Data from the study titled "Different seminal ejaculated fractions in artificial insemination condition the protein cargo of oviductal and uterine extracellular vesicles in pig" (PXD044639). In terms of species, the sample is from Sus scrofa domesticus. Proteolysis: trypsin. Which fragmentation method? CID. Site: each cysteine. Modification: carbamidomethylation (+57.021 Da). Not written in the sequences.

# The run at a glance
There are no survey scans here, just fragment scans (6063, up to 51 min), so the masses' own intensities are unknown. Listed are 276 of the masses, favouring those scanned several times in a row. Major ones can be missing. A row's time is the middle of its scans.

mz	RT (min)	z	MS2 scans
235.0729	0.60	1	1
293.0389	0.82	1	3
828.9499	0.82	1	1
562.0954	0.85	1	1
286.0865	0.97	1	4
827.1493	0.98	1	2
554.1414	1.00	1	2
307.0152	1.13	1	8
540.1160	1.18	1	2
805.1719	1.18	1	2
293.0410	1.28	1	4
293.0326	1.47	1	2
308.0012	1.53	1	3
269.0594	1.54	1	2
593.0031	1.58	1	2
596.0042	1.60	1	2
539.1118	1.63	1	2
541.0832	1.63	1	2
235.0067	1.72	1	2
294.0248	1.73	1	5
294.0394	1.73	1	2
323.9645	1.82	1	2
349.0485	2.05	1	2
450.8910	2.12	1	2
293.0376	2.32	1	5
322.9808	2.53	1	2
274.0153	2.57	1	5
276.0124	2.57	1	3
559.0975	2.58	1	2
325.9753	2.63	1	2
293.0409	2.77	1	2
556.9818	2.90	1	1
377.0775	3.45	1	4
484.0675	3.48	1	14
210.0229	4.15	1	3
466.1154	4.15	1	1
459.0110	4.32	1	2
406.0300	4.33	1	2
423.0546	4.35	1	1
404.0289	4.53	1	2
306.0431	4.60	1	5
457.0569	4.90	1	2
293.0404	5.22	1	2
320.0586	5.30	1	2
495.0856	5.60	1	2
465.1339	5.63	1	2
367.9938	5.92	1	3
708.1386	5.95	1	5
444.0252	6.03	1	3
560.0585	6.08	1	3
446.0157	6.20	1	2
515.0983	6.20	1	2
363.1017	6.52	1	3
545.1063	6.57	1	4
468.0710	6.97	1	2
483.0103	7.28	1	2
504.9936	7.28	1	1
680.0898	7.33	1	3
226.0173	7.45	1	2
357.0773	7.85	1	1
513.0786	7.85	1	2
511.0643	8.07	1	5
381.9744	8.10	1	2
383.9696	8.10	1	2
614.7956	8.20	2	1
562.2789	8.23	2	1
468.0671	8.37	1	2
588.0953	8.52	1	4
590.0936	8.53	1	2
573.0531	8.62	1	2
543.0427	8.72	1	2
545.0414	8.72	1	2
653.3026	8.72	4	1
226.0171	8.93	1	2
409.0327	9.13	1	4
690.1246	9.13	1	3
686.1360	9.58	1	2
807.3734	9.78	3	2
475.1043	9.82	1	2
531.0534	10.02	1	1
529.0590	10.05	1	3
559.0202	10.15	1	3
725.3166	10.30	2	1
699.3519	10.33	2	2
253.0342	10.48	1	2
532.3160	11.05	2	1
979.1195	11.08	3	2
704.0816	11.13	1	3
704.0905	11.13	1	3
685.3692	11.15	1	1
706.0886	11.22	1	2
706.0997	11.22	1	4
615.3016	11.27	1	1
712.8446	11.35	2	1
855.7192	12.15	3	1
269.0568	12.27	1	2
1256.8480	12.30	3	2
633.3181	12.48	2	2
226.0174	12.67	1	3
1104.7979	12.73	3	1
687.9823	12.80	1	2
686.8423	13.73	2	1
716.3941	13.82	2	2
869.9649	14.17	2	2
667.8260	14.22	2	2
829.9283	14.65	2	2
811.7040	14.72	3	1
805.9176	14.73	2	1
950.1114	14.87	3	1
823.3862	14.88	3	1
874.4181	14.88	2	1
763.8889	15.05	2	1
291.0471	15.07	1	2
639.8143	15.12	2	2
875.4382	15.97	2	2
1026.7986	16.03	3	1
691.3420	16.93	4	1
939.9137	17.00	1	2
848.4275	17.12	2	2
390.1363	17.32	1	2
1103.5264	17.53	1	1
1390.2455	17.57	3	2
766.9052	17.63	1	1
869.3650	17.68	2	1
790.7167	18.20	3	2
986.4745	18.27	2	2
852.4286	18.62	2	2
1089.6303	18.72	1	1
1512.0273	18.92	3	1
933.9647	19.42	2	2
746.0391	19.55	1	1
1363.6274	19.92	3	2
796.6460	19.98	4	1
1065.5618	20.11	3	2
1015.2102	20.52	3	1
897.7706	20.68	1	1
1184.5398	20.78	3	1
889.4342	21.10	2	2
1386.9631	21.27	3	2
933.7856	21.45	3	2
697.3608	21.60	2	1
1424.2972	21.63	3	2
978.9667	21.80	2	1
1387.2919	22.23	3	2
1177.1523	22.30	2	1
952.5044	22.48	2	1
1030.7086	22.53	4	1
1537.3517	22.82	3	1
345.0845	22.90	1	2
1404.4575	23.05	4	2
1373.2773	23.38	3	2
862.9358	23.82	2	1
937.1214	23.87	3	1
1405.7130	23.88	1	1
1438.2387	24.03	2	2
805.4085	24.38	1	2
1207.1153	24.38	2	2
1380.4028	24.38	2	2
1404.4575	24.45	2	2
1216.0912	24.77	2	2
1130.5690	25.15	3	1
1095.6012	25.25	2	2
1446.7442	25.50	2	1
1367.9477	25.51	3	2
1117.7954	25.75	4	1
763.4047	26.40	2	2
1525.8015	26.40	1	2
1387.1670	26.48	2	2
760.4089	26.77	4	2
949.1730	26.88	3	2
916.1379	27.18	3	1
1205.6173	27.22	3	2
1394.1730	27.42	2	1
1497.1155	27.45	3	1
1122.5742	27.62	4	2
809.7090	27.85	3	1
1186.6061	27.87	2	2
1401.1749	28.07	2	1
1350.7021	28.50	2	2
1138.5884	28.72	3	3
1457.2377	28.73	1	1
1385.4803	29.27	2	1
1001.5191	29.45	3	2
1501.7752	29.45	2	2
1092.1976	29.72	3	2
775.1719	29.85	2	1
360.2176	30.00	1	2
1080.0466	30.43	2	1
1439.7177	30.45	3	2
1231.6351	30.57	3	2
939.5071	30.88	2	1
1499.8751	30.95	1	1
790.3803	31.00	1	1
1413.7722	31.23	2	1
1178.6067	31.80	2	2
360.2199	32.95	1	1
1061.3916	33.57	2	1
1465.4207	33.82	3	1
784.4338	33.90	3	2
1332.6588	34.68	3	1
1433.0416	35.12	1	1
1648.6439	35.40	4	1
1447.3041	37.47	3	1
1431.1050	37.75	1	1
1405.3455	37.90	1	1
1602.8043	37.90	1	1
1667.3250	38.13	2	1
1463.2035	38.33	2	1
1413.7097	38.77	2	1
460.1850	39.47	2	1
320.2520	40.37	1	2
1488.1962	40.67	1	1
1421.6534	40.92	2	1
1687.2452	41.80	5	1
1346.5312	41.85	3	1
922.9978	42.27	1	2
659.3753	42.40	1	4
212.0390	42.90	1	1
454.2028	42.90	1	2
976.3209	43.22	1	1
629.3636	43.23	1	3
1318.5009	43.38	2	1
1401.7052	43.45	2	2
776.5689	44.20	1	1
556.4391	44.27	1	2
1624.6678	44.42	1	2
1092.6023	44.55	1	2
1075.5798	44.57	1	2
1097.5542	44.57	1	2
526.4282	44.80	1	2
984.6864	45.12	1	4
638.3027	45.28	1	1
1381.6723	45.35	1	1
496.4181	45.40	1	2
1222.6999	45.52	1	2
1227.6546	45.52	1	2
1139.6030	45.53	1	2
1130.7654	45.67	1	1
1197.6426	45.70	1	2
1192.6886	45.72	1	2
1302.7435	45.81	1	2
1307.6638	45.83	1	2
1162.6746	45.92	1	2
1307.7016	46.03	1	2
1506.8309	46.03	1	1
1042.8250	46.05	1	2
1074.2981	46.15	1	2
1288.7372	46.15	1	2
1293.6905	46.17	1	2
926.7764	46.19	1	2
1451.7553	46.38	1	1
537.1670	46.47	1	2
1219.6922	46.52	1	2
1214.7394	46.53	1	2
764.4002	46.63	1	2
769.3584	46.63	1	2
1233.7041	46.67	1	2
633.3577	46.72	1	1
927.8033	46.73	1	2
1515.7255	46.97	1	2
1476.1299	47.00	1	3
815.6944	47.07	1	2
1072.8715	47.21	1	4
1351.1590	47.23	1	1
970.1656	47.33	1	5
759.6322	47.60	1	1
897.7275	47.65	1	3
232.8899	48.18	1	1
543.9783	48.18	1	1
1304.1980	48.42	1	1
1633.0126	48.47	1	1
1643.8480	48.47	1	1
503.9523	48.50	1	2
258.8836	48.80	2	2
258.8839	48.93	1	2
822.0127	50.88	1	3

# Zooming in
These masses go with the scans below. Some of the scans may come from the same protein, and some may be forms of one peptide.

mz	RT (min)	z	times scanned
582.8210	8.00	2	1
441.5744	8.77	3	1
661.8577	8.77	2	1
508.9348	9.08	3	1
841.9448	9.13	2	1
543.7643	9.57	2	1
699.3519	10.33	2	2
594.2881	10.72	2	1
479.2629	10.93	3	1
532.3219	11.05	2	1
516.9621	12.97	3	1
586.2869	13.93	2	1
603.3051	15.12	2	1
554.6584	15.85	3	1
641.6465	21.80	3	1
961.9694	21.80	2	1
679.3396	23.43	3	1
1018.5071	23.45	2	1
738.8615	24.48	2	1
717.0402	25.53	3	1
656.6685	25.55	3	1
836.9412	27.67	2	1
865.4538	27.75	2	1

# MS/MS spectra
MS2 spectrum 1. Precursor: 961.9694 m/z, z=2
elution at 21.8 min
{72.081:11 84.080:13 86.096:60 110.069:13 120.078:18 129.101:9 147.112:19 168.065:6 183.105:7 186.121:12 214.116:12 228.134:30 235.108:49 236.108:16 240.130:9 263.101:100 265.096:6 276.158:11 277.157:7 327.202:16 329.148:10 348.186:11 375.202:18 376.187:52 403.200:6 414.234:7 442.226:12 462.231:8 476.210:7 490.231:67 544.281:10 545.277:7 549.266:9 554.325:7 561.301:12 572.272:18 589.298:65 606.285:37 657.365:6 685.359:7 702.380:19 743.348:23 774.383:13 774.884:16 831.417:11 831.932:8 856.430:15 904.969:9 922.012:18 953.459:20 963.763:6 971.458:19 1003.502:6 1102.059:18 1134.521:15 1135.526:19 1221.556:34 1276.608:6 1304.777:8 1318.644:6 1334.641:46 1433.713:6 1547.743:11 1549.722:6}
Plausible peptides:
  DFINVLSYDLHGSWEK, probability 99%
Assignments:
72.081 imm V
84.080 imm K-NH3
86.096 imm L/I
110.069 imm H
120.078 imm F
129.101 y1-H2O
147.112 y1
228.134 internal IN
235.108 a2
263.101 b2
276.158 y2
327.202 internal INV
348.186 a3
375.202 internal FIN
376.187 b3
414.234 internal NVLS
462.231 y3
490.231 b4
549.266 y4
561.301 a5
572.272 b5-NH3
589.298 b5
606.285 y5
685.359 b6-NH3
702.380 b6
743.348 y6
774.383 y13++
774.884 y13++ isotope
856.430 y7
953.459 parent-NH3++
971.458 y8
1134.521 y9
1135.526 y9 isotope
1221.556 y10
1334.641 y11
1433.713 y12
1547.743 y13

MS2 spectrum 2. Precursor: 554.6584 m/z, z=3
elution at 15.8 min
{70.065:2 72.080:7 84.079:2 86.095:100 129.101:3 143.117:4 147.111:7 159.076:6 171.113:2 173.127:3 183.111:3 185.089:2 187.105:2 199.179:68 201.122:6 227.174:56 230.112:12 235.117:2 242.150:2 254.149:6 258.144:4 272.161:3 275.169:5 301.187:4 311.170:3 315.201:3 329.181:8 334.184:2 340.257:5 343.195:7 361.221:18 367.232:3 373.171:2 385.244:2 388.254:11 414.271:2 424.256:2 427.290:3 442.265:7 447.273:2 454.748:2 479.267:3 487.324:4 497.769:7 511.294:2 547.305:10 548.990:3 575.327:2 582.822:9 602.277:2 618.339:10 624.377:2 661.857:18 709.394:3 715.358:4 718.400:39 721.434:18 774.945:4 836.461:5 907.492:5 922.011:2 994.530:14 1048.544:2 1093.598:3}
Plausible peptides:
  LLLSAAVSADPHVIQK, probability 99%
Assignments:
70.065 imm P
72.080 imm V
86.095 imm L/I
129.101 y1-H2O
143.117 internal AV-CO
147.111 y1
159.076 internal SA
171.113 internal AV
173.127 internal LS-CO
183.111 internal LS-H2O
199.179 a2
201.122 internal LS
227.174 b2
230.112 internal SAA
235.117 internal PH
242.150 internal IQ
254.149 internal LSA-H2O
258.144 y2-NH3
272.161 internal LSA
275.169 y2
329.181 internal SAAV
334.184 internal PHV
340.257 b3
343.195 internal LSAA
361.221 y6++
373.171 internal VSAD
385.244 internal LLSA
388.254 y3
427.290 b4
447.273 internal PHVI
479.267 y14+++
487.324 y4
497.769 y9++
547.305 y10++
575.327 internal PHVIQ
582.822 y11++
618.339 y12++
624.377 y5
661.857 y13++
709.394 y14-H2O++
718.400 y14++
721.434 y6
774.945 y15++
836.461 y7
907.492 y8
994.530 y9
1093.598 y10

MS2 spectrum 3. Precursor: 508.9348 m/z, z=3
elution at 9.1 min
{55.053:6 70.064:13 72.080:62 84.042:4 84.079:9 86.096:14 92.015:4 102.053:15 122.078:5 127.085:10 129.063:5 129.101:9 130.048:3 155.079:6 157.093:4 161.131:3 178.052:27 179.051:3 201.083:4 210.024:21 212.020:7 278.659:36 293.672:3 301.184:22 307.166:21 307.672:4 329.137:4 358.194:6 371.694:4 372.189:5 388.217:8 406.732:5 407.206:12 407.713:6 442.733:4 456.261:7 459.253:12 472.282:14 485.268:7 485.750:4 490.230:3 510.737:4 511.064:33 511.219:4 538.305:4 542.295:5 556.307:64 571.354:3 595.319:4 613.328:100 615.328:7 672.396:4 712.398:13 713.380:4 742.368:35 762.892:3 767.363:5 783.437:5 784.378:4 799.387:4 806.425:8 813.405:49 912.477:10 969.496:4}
Plausible peptides:
  KNELGAEAVGPASPGK, probability 99%
Assignments:
70.064 imm P
72.080 imm V
84.079 imm K-NH3
86.096 imm L/I
122.078 b2++
127.085 internal GP-CO
129.101 y1-H2O
155.079 internal GP
278.659 y6++
301.184 y3
307.166 b6++
371.694 b7++
372.189 b3
388.217 y4
407.206 b8++
459.253 y5
485.268 b4
538.305 y6-H2O
542.295 b5
556.307 y6
595.319 b6-H2O
613.328 b6
712.398 y8
742.368 b7
783.437 y9
813.405 b8
912.477 b9
969.496 b10

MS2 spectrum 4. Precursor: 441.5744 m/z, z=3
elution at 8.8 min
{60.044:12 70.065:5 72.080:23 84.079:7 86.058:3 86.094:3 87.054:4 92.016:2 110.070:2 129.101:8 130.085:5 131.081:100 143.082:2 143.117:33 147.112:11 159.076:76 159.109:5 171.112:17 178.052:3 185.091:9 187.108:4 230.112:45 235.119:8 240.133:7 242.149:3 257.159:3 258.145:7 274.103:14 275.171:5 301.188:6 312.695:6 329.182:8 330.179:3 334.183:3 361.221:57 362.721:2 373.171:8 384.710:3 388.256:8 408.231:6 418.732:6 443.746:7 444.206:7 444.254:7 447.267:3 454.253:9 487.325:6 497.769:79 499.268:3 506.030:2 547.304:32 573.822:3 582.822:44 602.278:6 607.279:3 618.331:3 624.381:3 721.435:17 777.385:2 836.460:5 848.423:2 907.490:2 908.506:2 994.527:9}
Against scan 2, this peptide measures about 339.25 Da lighter. The peaks in common include that scan's y6++, y7, y8, y9, y9++, y10++, y11++ and y12++.
Plausible peptides:
  SAAVSADPHVIQK, probability 99%
Assignments:
60.044 a1
70.065 imm P
72.080 imm V
84.079 imm K-NH3
86.094 imm L/I
110.070 imm H
129.101 y1-H2O
130.085 y1-NH3
131.081 a2
143.082 internal AA
143.117 internal AV-CO
147.112 y1
159.076 b2
171.112 internal AV
187.108 internal VS
230.112 b3
235.119 internal PH
242.149 internal IQ
257.159 y2-H2O
258.145 y2-NH3
274.103 internal SAD
275.171 y2
301.188 a4
312.695 y5++
329.182 b4
361.221 y6++
373.171 internal VSAD
388.256 y3
418.732 y7++
447.267 internal PHVI
454.253 y8++
487.325 y4
497.769 y9++
547.304 y10++
573.822 y11-H2O++
582.822 y11++
602.278 b7
618.331 y12++
624.381 y5
721.435 y6
836.460 y7
907.490 y8
994.527 y9

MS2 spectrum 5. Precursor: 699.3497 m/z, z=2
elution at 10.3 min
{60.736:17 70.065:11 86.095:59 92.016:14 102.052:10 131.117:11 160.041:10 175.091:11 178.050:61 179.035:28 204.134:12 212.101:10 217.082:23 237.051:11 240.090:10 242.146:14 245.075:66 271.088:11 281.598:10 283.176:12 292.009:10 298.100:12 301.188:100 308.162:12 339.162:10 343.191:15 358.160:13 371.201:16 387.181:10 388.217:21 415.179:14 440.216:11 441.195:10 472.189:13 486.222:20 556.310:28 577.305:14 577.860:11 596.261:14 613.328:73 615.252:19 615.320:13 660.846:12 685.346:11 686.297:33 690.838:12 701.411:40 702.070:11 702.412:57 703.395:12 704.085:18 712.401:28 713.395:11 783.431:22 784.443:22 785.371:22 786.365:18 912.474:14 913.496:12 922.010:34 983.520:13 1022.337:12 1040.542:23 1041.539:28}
Compared with scan 3, the neutral mass is about 127.10 Da lighter. Shared peaks include scan 3's y3, y4, y6, y8 and y9. Moved by the same mass: that scan's b6 to 486.222 (b5 here), b8 to 686.297 (b7 here), b9 to 785.371 (b8 here).
Plausible peptides:
  N[+0.9840]ELGAEAVGPASPGK, probability 99%
Assignments:
70.065 imm P
86.095 imm L/I
204.134 y2
217.082 a2
245.075 b2
283.176 y3-H2O
301.188 y3
358.160 b3
388.217 y4
415.179 b4
486.222 b5
556.310 y6
577.305 y13++
613.328 y7
615.252 b6
686.297 b7
690.838 parent-NH3++
712.401 y8
783.431 y9
785.371 b8
912.474 y10
983.520 y11
1040.542 y12
1041.539 y12 isotope

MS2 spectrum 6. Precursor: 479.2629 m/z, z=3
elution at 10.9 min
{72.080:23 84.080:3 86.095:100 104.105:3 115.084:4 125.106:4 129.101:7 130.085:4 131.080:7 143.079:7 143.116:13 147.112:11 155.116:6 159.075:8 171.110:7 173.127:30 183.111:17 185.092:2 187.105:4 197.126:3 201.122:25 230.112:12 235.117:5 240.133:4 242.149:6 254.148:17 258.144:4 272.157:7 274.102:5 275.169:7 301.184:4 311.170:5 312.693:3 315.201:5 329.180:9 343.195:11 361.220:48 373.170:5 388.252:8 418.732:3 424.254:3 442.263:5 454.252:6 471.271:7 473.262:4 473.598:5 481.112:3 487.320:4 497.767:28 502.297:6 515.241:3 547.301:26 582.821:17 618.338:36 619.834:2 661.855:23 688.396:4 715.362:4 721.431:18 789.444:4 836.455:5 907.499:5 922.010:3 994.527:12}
Relative to scan 4, the neutral mass is about 113.07 Da heavier. The peaks in common include scan 4's y7++, y8, y8++, y9, y9++, y10++, y11++ and y12++.
Plausible peptides:
  LSAAVSADPHVIQK, probability 99%
Assignments:
72.080 imm V
84.080 imm K-NH3
86.095 imm L/I
129.101 y1-H2O
130.085 y1-NH3
131.080 internal SA-CO
143.116 internal AV-CO
147.112 y1
159.075 internal SA
171.110 internal AV
173.127 a2
183.111 b2-H2O
187.105 internal VS
201.122 b2
230.112 internal SAA
235.117 internal PH
242.149 internal IQ
254.148 b3-H2O
258.144 y2-NH3
272.157 b3
274.102 internal SAD
275.169 y2
312.693 y5++
315.201 a4
329.180 internal SAAV
343.195 b4
361.220 y6++
373.170 internal VSAD
388.252 y3
418.732 y7++
424.254 b5-H2O
442.263 b5
454.252 y8++
473.262 parent-H2O+++
473.598 parent-H2O+++ isotope
487.320 y4
497.767 y9++
547.301 y10++
582.821 y11++
618.338 y12++
661.855 y13++
715.362 b8
721.431 y6
836.455 y7
907.499 y8
994.527 y9

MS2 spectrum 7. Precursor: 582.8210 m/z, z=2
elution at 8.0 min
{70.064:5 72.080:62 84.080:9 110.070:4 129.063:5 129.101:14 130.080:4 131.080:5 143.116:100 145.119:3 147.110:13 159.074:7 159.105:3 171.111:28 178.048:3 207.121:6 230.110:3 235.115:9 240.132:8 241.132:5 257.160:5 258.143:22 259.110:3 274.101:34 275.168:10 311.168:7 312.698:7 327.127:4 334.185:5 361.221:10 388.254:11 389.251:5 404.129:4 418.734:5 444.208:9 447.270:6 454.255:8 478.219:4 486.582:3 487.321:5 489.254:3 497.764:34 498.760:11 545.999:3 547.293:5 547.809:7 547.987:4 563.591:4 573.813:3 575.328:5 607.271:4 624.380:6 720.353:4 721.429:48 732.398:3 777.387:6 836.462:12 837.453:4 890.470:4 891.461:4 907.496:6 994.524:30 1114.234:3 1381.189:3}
Relative to scan 4, the neutral mass is about 158.07 Da lighter. Shared peaks include that scan's y6++, y7, y7++, y8, y8++, y9, y9++ and y10++. Moved by the same mass: that scan's b4 to 171.111 (b2 here), b7 to 444.208 (b5 here).
Plausible peptides:
  AVSADPHVIQK, probability 99%
Assignments:
70.064 imm P
72.080 imm V
84.080 imm K-NH3
110.070 imm H
129.101 y1-H2O
131.080 internal SA-CO
143.116 a2
147.110 y1
159.074 internal SA
171.111 b2
240.132 b3-H2O
257.160 y2-H2O
258.143 b3
274.101 internal SAD
275.168 y2
311.168 b4-H2O
312.698 y5++
334.185 internal PHV
361.221 y6++
388.254 y3
418.734 y7++
444.208 b5
447.270 internal PHVI
454.255 y8++
487.321 y4
489.254 y9-NH3++
497.764 y9++
547.293 y10++
573.813 parent-H2O++
575.328 internal PHVIQ
624.380 y5
721.429 y6
777.387 b8
836.462 y7
890.470 b9
907.496 y8
994.524 y9

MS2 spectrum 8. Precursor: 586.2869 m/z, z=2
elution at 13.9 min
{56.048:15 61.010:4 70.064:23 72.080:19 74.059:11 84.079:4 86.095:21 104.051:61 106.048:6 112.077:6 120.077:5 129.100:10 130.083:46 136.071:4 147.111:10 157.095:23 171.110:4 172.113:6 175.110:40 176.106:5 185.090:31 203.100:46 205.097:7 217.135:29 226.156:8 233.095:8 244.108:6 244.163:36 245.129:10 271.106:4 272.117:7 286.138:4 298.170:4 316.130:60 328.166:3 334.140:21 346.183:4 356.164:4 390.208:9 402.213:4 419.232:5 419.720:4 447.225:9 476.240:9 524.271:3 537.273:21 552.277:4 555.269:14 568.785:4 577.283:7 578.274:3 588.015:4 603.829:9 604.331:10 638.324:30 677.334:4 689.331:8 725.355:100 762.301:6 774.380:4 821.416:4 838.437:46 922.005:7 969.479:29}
Plausible peptides:
  TTMLSTFTNR, probability 99%
Assignments:
74.059 a1
86.095 imm L/I
104.051 imm M
120.077 imm F
175.110 a2
185.090 b2-H2O
203.100 b2
217.135 internal ML-CO
233.095 internal TM
245.129 internal ML
316.130 b3-H2O
334.140 b3
390.208 y3
419.232 a4
419.720 y7++
447.225 b4
476.240 y8-H2O++
537.273 y4
577.283 parent-H2O++
638.324 y5
725.355 y6
821.416 y7-NH3
838.437 y7
969.479 y8

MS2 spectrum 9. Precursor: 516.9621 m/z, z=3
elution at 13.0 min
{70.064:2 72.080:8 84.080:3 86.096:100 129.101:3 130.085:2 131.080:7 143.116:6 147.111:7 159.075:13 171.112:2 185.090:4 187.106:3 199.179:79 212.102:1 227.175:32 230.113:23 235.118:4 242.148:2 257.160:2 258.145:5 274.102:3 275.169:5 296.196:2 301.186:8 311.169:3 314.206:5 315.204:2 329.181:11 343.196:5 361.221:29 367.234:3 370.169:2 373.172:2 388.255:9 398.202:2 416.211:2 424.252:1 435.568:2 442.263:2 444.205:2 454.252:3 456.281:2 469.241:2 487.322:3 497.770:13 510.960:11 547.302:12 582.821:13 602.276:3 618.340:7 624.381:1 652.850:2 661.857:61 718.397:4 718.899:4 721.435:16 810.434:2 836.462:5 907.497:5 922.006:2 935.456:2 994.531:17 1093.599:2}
Compared with scan 2, this peptide measures about 113.09 Da lighter. Shared peaks include scan 2's y9, y9++, y10, y10++, y11++, y12++, y13++ and y14++. Moved by the same mass: scan 2's b4 to 314.206 (b3 here).
Plausible peptides:
  LLSAAVSADPHVIQK, probability 99%
Assignments:
70.064 imm P
72.080 imm V
84.080 imm K-NH3
86.096 imm L/I
129.101 y1-H2O
130.085 y1-NH3
131.080 internal SA-CO
143.116 internal AV-CO
147.111 y1
159.075 internal SA
171.112 internal AV
187.106 internal VS
199.179 a2
212.102 internal SAA-H2O
227.175 b2
230.113 internal SAA
235.118 internal PH
242.148 internal IQ
257.160 y2-H2O
258.145 y2-NH3
274.102 internal SAD
275.169 y2
296.196 b3-H2O
314.206 b3
329.181 internal SAAV
343.196 internal LSAA
361.221 y6++
367.234 b4-H2O
373.172 internal VSAD
388.255 y3
454.252 y8++
456.281 b5
487.322 y4
497.770 y9++
510.960 parent-H2O+++
547.302 y10++
582.821 y11++
618.340 y12++
624.381 y5
652.850 y13-H2O++
661.857 y13++
718.397 y14++
718.899 y14++ isotope
721.435 y6
810.434 b9-H2O
836.462 y7
907.497 y8
994.531 y9
1093.599 y10

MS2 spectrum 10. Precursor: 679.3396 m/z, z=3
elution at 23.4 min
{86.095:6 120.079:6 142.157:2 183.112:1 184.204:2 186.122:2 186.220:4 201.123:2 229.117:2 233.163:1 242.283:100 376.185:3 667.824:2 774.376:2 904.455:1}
Plausible peptides:
  LDFINVLSYDLHGSWEK, probability 90%
Assignments:
86.095 imm L/I
120.079 imm F
201.123 a2
229.117 b2
376.185 b3
667.824 y11++
774.376 y13++
904.455 y15++

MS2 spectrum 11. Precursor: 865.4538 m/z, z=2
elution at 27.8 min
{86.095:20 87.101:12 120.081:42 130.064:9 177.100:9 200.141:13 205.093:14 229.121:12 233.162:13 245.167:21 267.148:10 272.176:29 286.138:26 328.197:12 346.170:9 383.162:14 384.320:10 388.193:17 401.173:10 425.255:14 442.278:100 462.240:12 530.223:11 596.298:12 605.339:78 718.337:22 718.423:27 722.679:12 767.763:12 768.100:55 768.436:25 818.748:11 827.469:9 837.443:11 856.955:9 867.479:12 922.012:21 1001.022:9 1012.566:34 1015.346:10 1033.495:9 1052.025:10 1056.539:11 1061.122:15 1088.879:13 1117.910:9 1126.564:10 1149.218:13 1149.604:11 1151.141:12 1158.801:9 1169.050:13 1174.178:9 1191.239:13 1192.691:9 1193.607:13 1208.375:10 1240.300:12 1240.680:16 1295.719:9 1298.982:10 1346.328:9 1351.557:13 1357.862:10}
Plausible peptides:
  GFDGLDLFFLYPGLR, probability 85%
  none of these, probability 15%
Assignments:
86.095 imm L/I
120.081 imm F
177.100 a2
205.093 b2
286.138 internal DGL
328.197 y3-NH3
425.255 y4-NH3
442.278 y4
605.339 y5
718.337 b7
718.423 y6
856.955 parent-NH3++
1012.566 y8
1240.680 y10

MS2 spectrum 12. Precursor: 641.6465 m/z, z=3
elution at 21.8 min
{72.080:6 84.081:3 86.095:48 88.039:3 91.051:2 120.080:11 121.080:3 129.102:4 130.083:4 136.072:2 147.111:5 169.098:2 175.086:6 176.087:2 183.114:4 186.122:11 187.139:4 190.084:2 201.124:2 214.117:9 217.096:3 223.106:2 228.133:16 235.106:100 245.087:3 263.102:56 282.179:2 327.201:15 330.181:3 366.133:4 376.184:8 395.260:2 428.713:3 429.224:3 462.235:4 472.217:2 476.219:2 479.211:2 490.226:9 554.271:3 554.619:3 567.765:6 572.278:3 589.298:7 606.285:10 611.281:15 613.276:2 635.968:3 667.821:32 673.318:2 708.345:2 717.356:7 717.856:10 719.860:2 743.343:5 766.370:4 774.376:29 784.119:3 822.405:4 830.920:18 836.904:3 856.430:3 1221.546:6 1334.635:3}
The same neutral mass as scan 1, at another charge and at about the same time. Shared peaks include that scan's y1, y3, y5, y6, y7, y10, y11 and y13++.
Plausible peptides:
  DFINVLSYDLHGSWEK, probability 99%
Assignments:
72.080 imm V
84.081 imm K-NH3
86.095 imm L/I
88.039 a1
120.080 imm F
129.102 y1-H2O
147.111 y1
183.114 internal LS-H2O
186.122 internal NV-CO
201.124 internal LS
214.117 internal NV
223.106 y3-NH3++
228.133 internal IN
235.106 a2
263.102 b2
327.201 internal INV
376.184 b3
428.713 y7++
462.235 y3
472.217 b4-H2O
479.211 internal LSYD
490.226 b4
567.765 y9++
572.278 b5-NH3
589.298 b5
606.285 y5
611.281 y10++
635.968 parent-NH3+++
667.821 y11++
708.345 y12-H2O++
717.356 y12++
717.856 y12++ isotope
743.343 y6
774.376 y13++
822.405 y14-NH3++
830.920 y14++
856.430 y7
1221.546 y10
1334.635 y11

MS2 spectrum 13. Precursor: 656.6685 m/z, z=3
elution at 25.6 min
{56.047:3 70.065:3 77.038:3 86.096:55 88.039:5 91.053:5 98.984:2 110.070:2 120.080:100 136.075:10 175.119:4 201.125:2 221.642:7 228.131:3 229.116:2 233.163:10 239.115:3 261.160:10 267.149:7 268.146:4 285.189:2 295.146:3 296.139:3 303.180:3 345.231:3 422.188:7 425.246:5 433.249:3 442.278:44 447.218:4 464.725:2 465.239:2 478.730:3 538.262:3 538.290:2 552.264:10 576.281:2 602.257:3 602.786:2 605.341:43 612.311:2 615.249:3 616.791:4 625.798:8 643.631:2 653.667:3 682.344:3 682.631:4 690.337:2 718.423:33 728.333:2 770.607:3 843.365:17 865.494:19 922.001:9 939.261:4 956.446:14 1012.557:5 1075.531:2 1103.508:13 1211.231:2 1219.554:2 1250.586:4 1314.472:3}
Relative to scan 11, this peptide measures about 238.09 Da heavier. The peaks in common include scan 11's y4, y5, y6 and y8. Shifted by that mass: that scan's b7 to 956.446 (b9 here).
Plausible peptides:
  THGFDGLDLFFLYPGLR, probability 99%
Assignments:
70.065 imm P
86.096 imm L/I
88.039 imm D
110.070 imm H
120.080 imm F
136.075 imm Y
175.119 y1
221.642 y4++
233.163 internal LF-CO
239.115 b2
261.160 internal LF
267.149 internal FF-CO
295.146 internal FF
296.139 b3
303.180 y5++
345.231 y3
422.188 b8++
425.246 y4-NH3
433.249 y7++
442.278 y4
478.730 b9++
552.264 b10++
605.341 y5
615.249 b6
616.791 b11-H2O++
625.798 b11++
682.344 b12++
718.423 y6
728.333 b7
843.365 b8
865.494 y7
956.446 b9
1012.557 y8
1103.508 b10
1250.586 b11

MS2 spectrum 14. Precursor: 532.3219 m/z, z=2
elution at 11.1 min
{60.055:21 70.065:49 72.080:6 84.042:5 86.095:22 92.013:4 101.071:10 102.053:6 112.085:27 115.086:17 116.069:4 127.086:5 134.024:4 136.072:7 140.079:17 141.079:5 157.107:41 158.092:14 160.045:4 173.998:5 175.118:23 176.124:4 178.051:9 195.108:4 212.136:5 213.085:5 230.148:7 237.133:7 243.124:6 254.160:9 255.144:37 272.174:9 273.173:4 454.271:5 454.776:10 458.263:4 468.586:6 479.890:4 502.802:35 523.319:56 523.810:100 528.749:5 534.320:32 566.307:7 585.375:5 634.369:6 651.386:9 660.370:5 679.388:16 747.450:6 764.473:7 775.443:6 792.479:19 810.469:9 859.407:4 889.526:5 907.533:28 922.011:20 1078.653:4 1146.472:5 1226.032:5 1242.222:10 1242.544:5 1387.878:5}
Plausible peptides:
  RPGPASILPR, probability 99%
Assignments:
70.065 imm P
86.095 imm L/I
112.085 imm R-NH3
157.107 y1-H2O
158.092 y1-NH3
175.118 y1
176.124 y1 isotope
237.133 b2-NH3
254.160 b2
255.144 y2-NH3
272.174 y2
454.271 y9++
523.319 parent-H2O++
523.810 parent-NH3++
566.307 b6
585.375 y5
679.388 b7
764.473 a8
775.443 b8-NH3
792.479 b8
810.469 y8
889.526 b9
907.533 y9

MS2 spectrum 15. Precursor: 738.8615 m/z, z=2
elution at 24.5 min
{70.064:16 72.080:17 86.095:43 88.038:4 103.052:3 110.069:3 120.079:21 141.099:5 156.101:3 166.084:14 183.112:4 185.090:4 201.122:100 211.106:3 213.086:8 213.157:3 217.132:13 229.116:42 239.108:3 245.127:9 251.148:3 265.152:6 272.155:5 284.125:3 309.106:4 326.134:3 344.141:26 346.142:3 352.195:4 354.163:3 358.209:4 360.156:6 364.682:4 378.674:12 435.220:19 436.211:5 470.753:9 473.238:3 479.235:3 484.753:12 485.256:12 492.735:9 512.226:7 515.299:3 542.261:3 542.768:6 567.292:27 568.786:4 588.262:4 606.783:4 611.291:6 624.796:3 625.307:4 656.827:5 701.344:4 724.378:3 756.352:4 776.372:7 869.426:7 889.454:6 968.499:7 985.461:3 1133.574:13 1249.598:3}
Plausible peptides:
  DLDPFLCTHLVF, probability 99%
Assignments:
70.064 imm P
72.080 imm V
86.095 imm L/I
88.038 a1
110.069 imm H
120.079 imm F
166.084 y1
185.090 internal DP-CO
201.122 a2
211.106 b2-H2O
213.086 internal DP
213.157 internal LV
217.132 internal PF-CO
229.116 b2
245.127 internal PF
251.148 internal HL
265.152 y2
326.134 b3-H2O
344.141 b3
352.195 internal THL
358.209 internal PFL
473.238 internal LDPF
512.226 internal LCTH
515.299 y4
567.292 y9++
588.262 b5
606.783 b10++
624.796 y10++
701.344 b6
776.372 y6
889.454 y7
1133.574 y9

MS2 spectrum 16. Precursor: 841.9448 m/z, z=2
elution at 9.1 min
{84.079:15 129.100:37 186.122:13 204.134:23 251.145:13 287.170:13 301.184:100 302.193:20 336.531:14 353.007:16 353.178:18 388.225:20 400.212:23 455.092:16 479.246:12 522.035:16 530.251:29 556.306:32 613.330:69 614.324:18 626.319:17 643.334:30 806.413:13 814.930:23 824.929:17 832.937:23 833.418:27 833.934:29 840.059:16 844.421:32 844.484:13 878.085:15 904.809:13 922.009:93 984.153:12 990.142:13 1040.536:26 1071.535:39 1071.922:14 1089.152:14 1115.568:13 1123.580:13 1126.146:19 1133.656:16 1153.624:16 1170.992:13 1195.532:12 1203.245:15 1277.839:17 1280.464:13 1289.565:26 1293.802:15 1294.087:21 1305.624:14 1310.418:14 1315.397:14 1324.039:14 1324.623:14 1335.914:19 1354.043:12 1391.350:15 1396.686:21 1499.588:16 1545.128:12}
Compared with scan 3, the neutral mass is about 158.09 Da heavier. Recurring here: that scan's y3, y4 and y6.
Plausible peptides:
  ASKNELGAEAVGPASPGK, probability 99%
Assignments:
84.079 imm K-NH3
129.100 y1-H2O
186.122 y2-H2O
204.134 y2
287.170 b3
301.184 y3
353.178 internal PASP
388.225 y4
530.251 b5
556.306 y6
613.330 y7
626.319 b6-NH3
643.334 b6
806.413 y17++
832.937 parent-H2O++
833.418 parent-NH3++
1040.536 y12
1153.624 y13
1396.686 y15

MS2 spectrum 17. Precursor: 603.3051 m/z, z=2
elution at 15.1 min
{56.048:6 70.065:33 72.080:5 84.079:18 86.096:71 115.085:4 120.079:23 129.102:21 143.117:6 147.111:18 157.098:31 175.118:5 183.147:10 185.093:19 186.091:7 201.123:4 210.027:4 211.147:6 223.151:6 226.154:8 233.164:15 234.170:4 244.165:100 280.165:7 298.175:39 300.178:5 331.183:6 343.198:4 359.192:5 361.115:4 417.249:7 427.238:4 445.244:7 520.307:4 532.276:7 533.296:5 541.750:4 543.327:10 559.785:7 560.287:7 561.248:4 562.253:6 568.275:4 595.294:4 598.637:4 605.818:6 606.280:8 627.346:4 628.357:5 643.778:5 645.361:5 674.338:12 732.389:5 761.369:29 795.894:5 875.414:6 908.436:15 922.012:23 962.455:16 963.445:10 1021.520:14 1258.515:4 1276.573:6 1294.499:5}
Plausible peptides:
  SPLFSLSDDPK, probability 99%
Assignments:
70.065 imm P
86.096 imm L/I
120.079 imm F
129.102 y1-H2O
147.111 y1
157.098 a2
185.093 b2
201.123 internal SL
226.154 y2-H2O
244.165 y2
280.165 b3-H2O
298.175 b3
359.192 y3
417.249 a4
427.238 b4-H2O
445.244 b4
532.276 b5
559.785 y10++
560.287 y10++ isotope
561.248 y5
627.346 b6-H2O
645.361 b6
674.338 y6
732.389 b7
761.369 y7
908.436 y8
962.455 b9
1021.520 y9

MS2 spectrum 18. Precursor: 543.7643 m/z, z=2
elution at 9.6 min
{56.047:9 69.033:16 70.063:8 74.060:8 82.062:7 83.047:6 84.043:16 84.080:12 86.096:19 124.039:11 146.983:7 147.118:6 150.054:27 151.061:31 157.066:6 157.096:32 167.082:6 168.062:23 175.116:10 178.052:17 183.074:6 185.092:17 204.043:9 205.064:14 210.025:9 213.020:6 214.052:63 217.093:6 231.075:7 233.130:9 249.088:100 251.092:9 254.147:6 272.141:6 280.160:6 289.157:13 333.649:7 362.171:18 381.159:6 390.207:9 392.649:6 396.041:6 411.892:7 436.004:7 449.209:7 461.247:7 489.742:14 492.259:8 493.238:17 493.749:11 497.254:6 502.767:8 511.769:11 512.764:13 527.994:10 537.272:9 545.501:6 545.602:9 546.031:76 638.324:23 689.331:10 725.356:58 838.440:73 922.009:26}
Against scan 8, the neutral mass is about 85.05 Da lighter. Recurring here: that scan's y3, y4, y5, y6 and y7. Shifted by that mass: that scan's b3 to 249.088 (b2 here), b4 to 362.171 (b3 here).
Plausible peptides:
  TM[+15.9949]LSTFTNR, probability 99%
Assignments:
74.060 a1
86.096 imm L/I
175.116 y1
185.092 b2-CH4SO
231.075 b2-H2O
249.088 b2
272.141 y2-NH3
289.157 y2
362.171 b3
390.207 y3
449.209 b4
493.238 y8++
537.272 y4
638.324 y5
725.356 y6
838.440 y7

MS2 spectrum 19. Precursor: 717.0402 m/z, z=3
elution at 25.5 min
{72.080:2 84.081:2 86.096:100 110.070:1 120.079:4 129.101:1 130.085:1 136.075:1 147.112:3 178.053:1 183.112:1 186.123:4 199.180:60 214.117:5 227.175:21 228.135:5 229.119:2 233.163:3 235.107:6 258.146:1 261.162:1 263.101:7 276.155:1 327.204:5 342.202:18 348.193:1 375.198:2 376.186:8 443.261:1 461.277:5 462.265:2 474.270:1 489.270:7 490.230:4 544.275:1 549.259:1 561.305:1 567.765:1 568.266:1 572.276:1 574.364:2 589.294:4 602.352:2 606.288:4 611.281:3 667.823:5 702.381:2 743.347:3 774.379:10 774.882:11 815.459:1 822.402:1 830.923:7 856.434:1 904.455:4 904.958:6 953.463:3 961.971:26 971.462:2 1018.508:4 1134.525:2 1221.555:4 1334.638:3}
Compared with scan 10, this peptide measures about 113.10 Da heavier. Shared peaks include that scan's y11++, y13++ and y15++.
Plausible peptides:
  LLDFINVLSYDLHGSWEK, probability 99%
Assignments:
72.080 imm V
84.081 imm K-NH3
86.096 imm L/I
110.070 imm H
120.079 imm F
129.101 y1-H2O
130.085 y1-NH3
136.075 imm Y
147.112 y1
186.123 internal NV-CO
199.180 a2
214.117 internal NV
227.175 b2
228.135 internal IN
229.119 internal LD
233.163 internal FI-CO
235.107 internal DF-CO
258.146 y2-H2O
261.162 internal FI
263.101 internal DF
276.155 y2
327.204 internal INV
342.202 b3
376.186 internal LDF
461.277 a4
474.270 internal FINV
489.270 b4
490.230 internal DFIN
567.765 y9++
568.266 y9++ isotope
574.364 a5
602.352 b5
606.288 y5
611.281 y10++
667.823 y11++
743.347 y6
774.379 y13++
774.882 y13++ isotope
815.459 b7
822.402 y14-NH3++
830.923 y14++
856.434 y7
904.455 y15++
904.958 y15++ isotope
961.971 y16++
971.462 y8
1018.508 y17++
1134.525 y9
1221.555 y10
1334.638 y11

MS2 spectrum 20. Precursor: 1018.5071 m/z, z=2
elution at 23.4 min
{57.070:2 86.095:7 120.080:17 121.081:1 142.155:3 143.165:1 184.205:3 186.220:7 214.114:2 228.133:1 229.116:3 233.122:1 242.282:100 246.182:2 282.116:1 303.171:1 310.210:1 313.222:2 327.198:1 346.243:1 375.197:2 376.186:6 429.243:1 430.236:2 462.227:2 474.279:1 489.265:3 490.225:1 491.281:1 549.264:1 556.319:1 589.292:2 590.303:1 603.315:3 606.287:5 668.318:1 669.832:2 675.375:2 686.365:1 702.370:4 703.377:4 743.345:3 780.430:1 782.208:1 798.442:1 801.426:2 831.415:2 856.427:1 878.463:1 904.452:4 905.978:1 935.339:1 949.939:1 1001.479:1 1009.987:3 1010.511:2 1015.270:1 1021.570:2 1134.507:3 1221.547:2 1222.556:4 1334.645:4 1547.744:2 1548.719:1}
Same neutral mass as scan 10, in a different charge state and at about the same time. Recurring here: scan 10's b2, b3 and y15++.
Plausible peptides:
  LDFINVLSYDLHGSWEK, probability 99%
Assignments:
86.095 imm L/I
120.080 imm F
121.081 imm F isotope
229.116 b2
376.186 b3
462.227 y3
489.265 b4
490.225 internal DFIN
549.264 y4
603.315 b5
606.287 y5
702.370 b6
743.345 y6
798.442 b7-NH3
856.427 y7
904.452 y15++
1009.987 parent-NH3++
1134.507 y9
1221.547 y10
1334.645 y11
1547.744 y13

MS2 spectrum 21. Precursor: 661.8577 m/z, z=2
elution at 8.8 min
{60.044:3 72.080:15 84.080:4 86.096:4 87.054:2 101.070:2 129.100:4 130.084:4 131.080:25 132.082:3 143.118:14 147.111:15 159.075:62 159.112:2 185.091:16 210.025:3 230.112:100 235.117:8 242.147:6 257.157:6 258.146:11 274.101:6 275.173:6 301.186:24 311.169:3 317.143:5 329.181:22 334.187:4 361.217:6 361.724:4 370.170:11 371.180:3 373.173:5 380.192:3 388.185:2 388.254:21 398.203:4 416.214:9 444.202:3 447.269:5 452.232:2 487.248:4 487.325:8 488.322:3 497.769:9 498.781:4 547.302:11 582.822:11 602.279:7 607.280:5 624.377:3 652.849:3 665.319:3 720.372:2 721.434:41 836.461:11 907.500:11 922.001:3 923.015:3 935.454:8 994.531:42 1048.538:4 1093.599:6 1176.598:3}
The same neutral mass as scan 4, in a different charge state and at about the same time. The peaks in common include that scan's y6, y6++, y7, y8, y9, y9++, y10++ and y11++.
Plausible peptides:
  SAAVSADPHVIQK, probability 99%
Assignments:
60.044 a1
72.080 imm V
84.080 imm K-NH3
86.096 imm L/I
101.070 imm Q
131.080 a2
147.111 y1
159.075 b2
230.112 b3
235.117 internal PH
242.147 internal IQ
258.146 y2-NH3
274.101 internal SAD
275.173 y2
301.186 a4
311.169 b4-H2O
329.181 b4
334.187 internal PHV
361.217 y6++
373.173 internal VSAD
388.254 y3
398.203 b5-H2O
416.214 b5
447.269 internal PHVI
487.248 b6
487.325 y4
497.769 y9++
547.302 y10++
582.822 y11++
602.279 b7
624.377 y5
652.849 parent-H2O++
721.434 y6
836.461 y7
907.500 y8
935.454 b10
994.531 y9
1048.538 b11
1093.599 y10
1176.598 b12

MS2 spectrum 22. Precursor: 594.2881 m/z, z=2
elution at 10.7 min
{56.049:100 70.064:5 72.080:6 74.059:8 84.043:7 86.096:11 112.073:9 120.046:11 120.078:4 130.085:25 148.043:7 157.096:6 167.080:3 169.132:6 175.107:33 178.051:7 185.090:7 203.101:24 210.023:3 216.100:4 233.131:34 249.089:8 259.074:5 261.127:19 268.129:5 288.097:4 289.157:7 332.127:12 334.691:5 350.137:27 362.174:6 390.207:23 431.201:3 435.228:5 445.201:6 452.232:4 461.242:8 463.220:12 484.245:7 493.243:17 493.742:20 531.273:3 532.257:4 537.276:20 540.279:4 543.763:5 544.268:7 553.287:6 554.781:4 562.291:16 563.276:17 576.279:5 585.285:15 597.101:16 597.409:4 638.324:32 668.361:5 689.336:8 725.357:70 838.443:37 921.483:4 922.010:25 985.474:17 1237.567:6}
Relative to scan 8, this peptide measures about 16.00 Da heavier. Shared peaks include that scan's b2, y3, y4, y5, y6 and y7. Moved by the same mass: scan 8's b3 to 350.137, b4 to 463.220, y8 to 985.474.
Plausible peptides:
  TTM[+15.9949]LSTFTNR, probability 99%
Assignments:
74.059 a1
86.096 imm L/I
120.078 imm F
175.107 a2
185.090 b2-H2O
203.101 b2
233.131 internal M[+15.9949]L-CO
249.089 internal TM[+15.9949]
261.127 internal M[+15.9949]L
289.157 y2
332.127 b3-H2O
350.137 b3
362.174 internal TM[+15.9949]L
390.207 y3
435.228 a4
461.242 y8-CH4SO++
463.220 b4
493.243 y8++
493.742 y8++ isotope
537.276 y4
543.763 y9++
562.291 parent-CH4SO++
585.285 parent-H2O++
638.324 y5
725.357 y6
838.443 y7
985.474 y8

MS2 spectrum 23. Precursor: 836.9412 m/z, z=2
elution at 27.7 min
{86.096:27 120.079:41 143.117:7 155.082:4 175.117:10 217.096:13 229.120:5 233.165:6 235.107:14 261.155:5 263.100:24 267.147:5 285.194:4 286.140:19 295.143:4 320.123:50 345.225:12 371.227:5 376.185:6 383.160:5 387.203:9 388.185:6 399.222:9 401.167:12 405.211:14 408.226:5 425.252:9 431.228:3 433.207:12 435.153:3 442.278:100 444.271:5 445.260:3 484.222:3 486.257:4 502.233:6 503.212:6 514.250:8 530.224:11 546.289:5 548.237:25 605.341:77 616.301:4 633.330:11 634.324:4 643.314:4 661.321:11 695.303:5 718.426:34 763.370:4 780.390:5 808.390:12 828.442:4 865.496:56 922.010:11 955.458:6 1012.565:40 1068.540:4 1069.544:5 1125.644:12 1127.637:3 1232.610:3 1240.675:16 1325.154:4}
Relative to scan 11, the neutral mass is about 57.03 Da lighter. Recurring here: scan 11's y4, y5, y6, y8 and y10. Shifted by that mass: that scan's b7 to 661.321 (b6 here).
Plausible peptides:
  FDGLDLFFLYPGLR, probability 99%
Assignments:
86.096 imm L/I
120.079 imm F
155.082 internal PG
175.117 y1
229.120 internal LD
235.107 a2
263.100 b2
267.147 internal FF-CO
286.140 internal DGL
295.143 internal FF
320.123 b3
345.225 y3
376.185 internal DLF
399.222 internal GLDL
401.167 internal DGLD
405.211 a4
408.226 internal LFF
425.252 y4-NH3
431.228 internal LYPG
433.207 b4
442.278 y4
530.224 b5-H2O
548.237 b5
605.341 y5
633.330 a6
643.314 b6-H2O
661.321 b6
718.426 y6
780.390 a7
808.390 b7
865.496 y7
955.458 b8
1012.565 y8
1068.540 b9
1069.544 b9 isotope
1125.644 y9
1240.675 y10

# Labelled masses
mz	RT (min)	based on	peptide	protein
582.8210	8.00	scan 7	AVSADPHVIQK	OVGP1
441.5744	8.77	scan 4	SAAVSADPHVIQK	OVGP1
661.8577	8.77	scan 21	SAAVSADPHVIQK	OVGP1
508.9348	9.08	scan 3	KNELGAEAVGPASPGK	OVGP1
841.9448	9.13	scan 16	ASKNELGAEAVGPASPGK	OVGP1
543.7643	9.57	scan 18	TM[+15.9949]LSTFTNR	OVGP1
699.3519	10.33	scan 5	N[+0.9840]ELGAEAVGPASPGK	OVGP1
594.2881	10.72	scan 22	TTM[+15.9949]LSTFTNR	OVGP1
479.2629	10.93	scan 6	LSAAVSADPHVIQK	OVGP1
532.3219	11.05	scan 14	RPGPASILPR	OVGP1
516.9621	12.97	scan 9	LLSAAVSADPHVIQK	OVGP1
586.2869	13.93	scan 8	TTMLSTFTNR	OVGP1
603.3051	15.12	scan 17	SPLFSLSDDPK	OVGP1
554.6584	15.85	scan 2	LLLSAAVSADPHVIQK	OVGP1
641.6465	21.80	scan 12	DFINVLSYDLHGSWEK	OVGP1
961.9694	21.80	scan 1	DFINVLSYDLHGSWEK	OVGP1
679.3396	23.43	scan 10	LDFINVLSYDLHGSWEK	OVGP1
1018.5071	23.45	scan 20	LDFINVLSYDLHGSWEK	OVGP1
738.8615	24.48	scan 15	DLDPFLCTHLVF	OVGP1
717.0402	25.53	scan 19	LLDFINVLSYDLHGSWEK	OVGP1
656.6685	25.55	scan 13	THGFDGLDLFFLYPGLR	OVGP1
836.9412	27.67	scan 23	FDGLDLFFLYPGLR	OVGP1
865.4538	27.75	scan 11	GFDGLDLFFLYPGLR	OVGP1

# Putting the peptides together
- Scans 1, 2, 3, 4, 5, 6, 7, 8, 9, 10, 11, 12, 13, 14, 15, 16, 17, 18, 19, 20, 21, 22 and 23: 19 peptides of Oviduct-specific glycoprotein (OVGP1, Q28990). These scans cover residues 35-56, 108-117, 130-146, 179-194, 204-221, 227-237 and 272-289 of its 527 residues.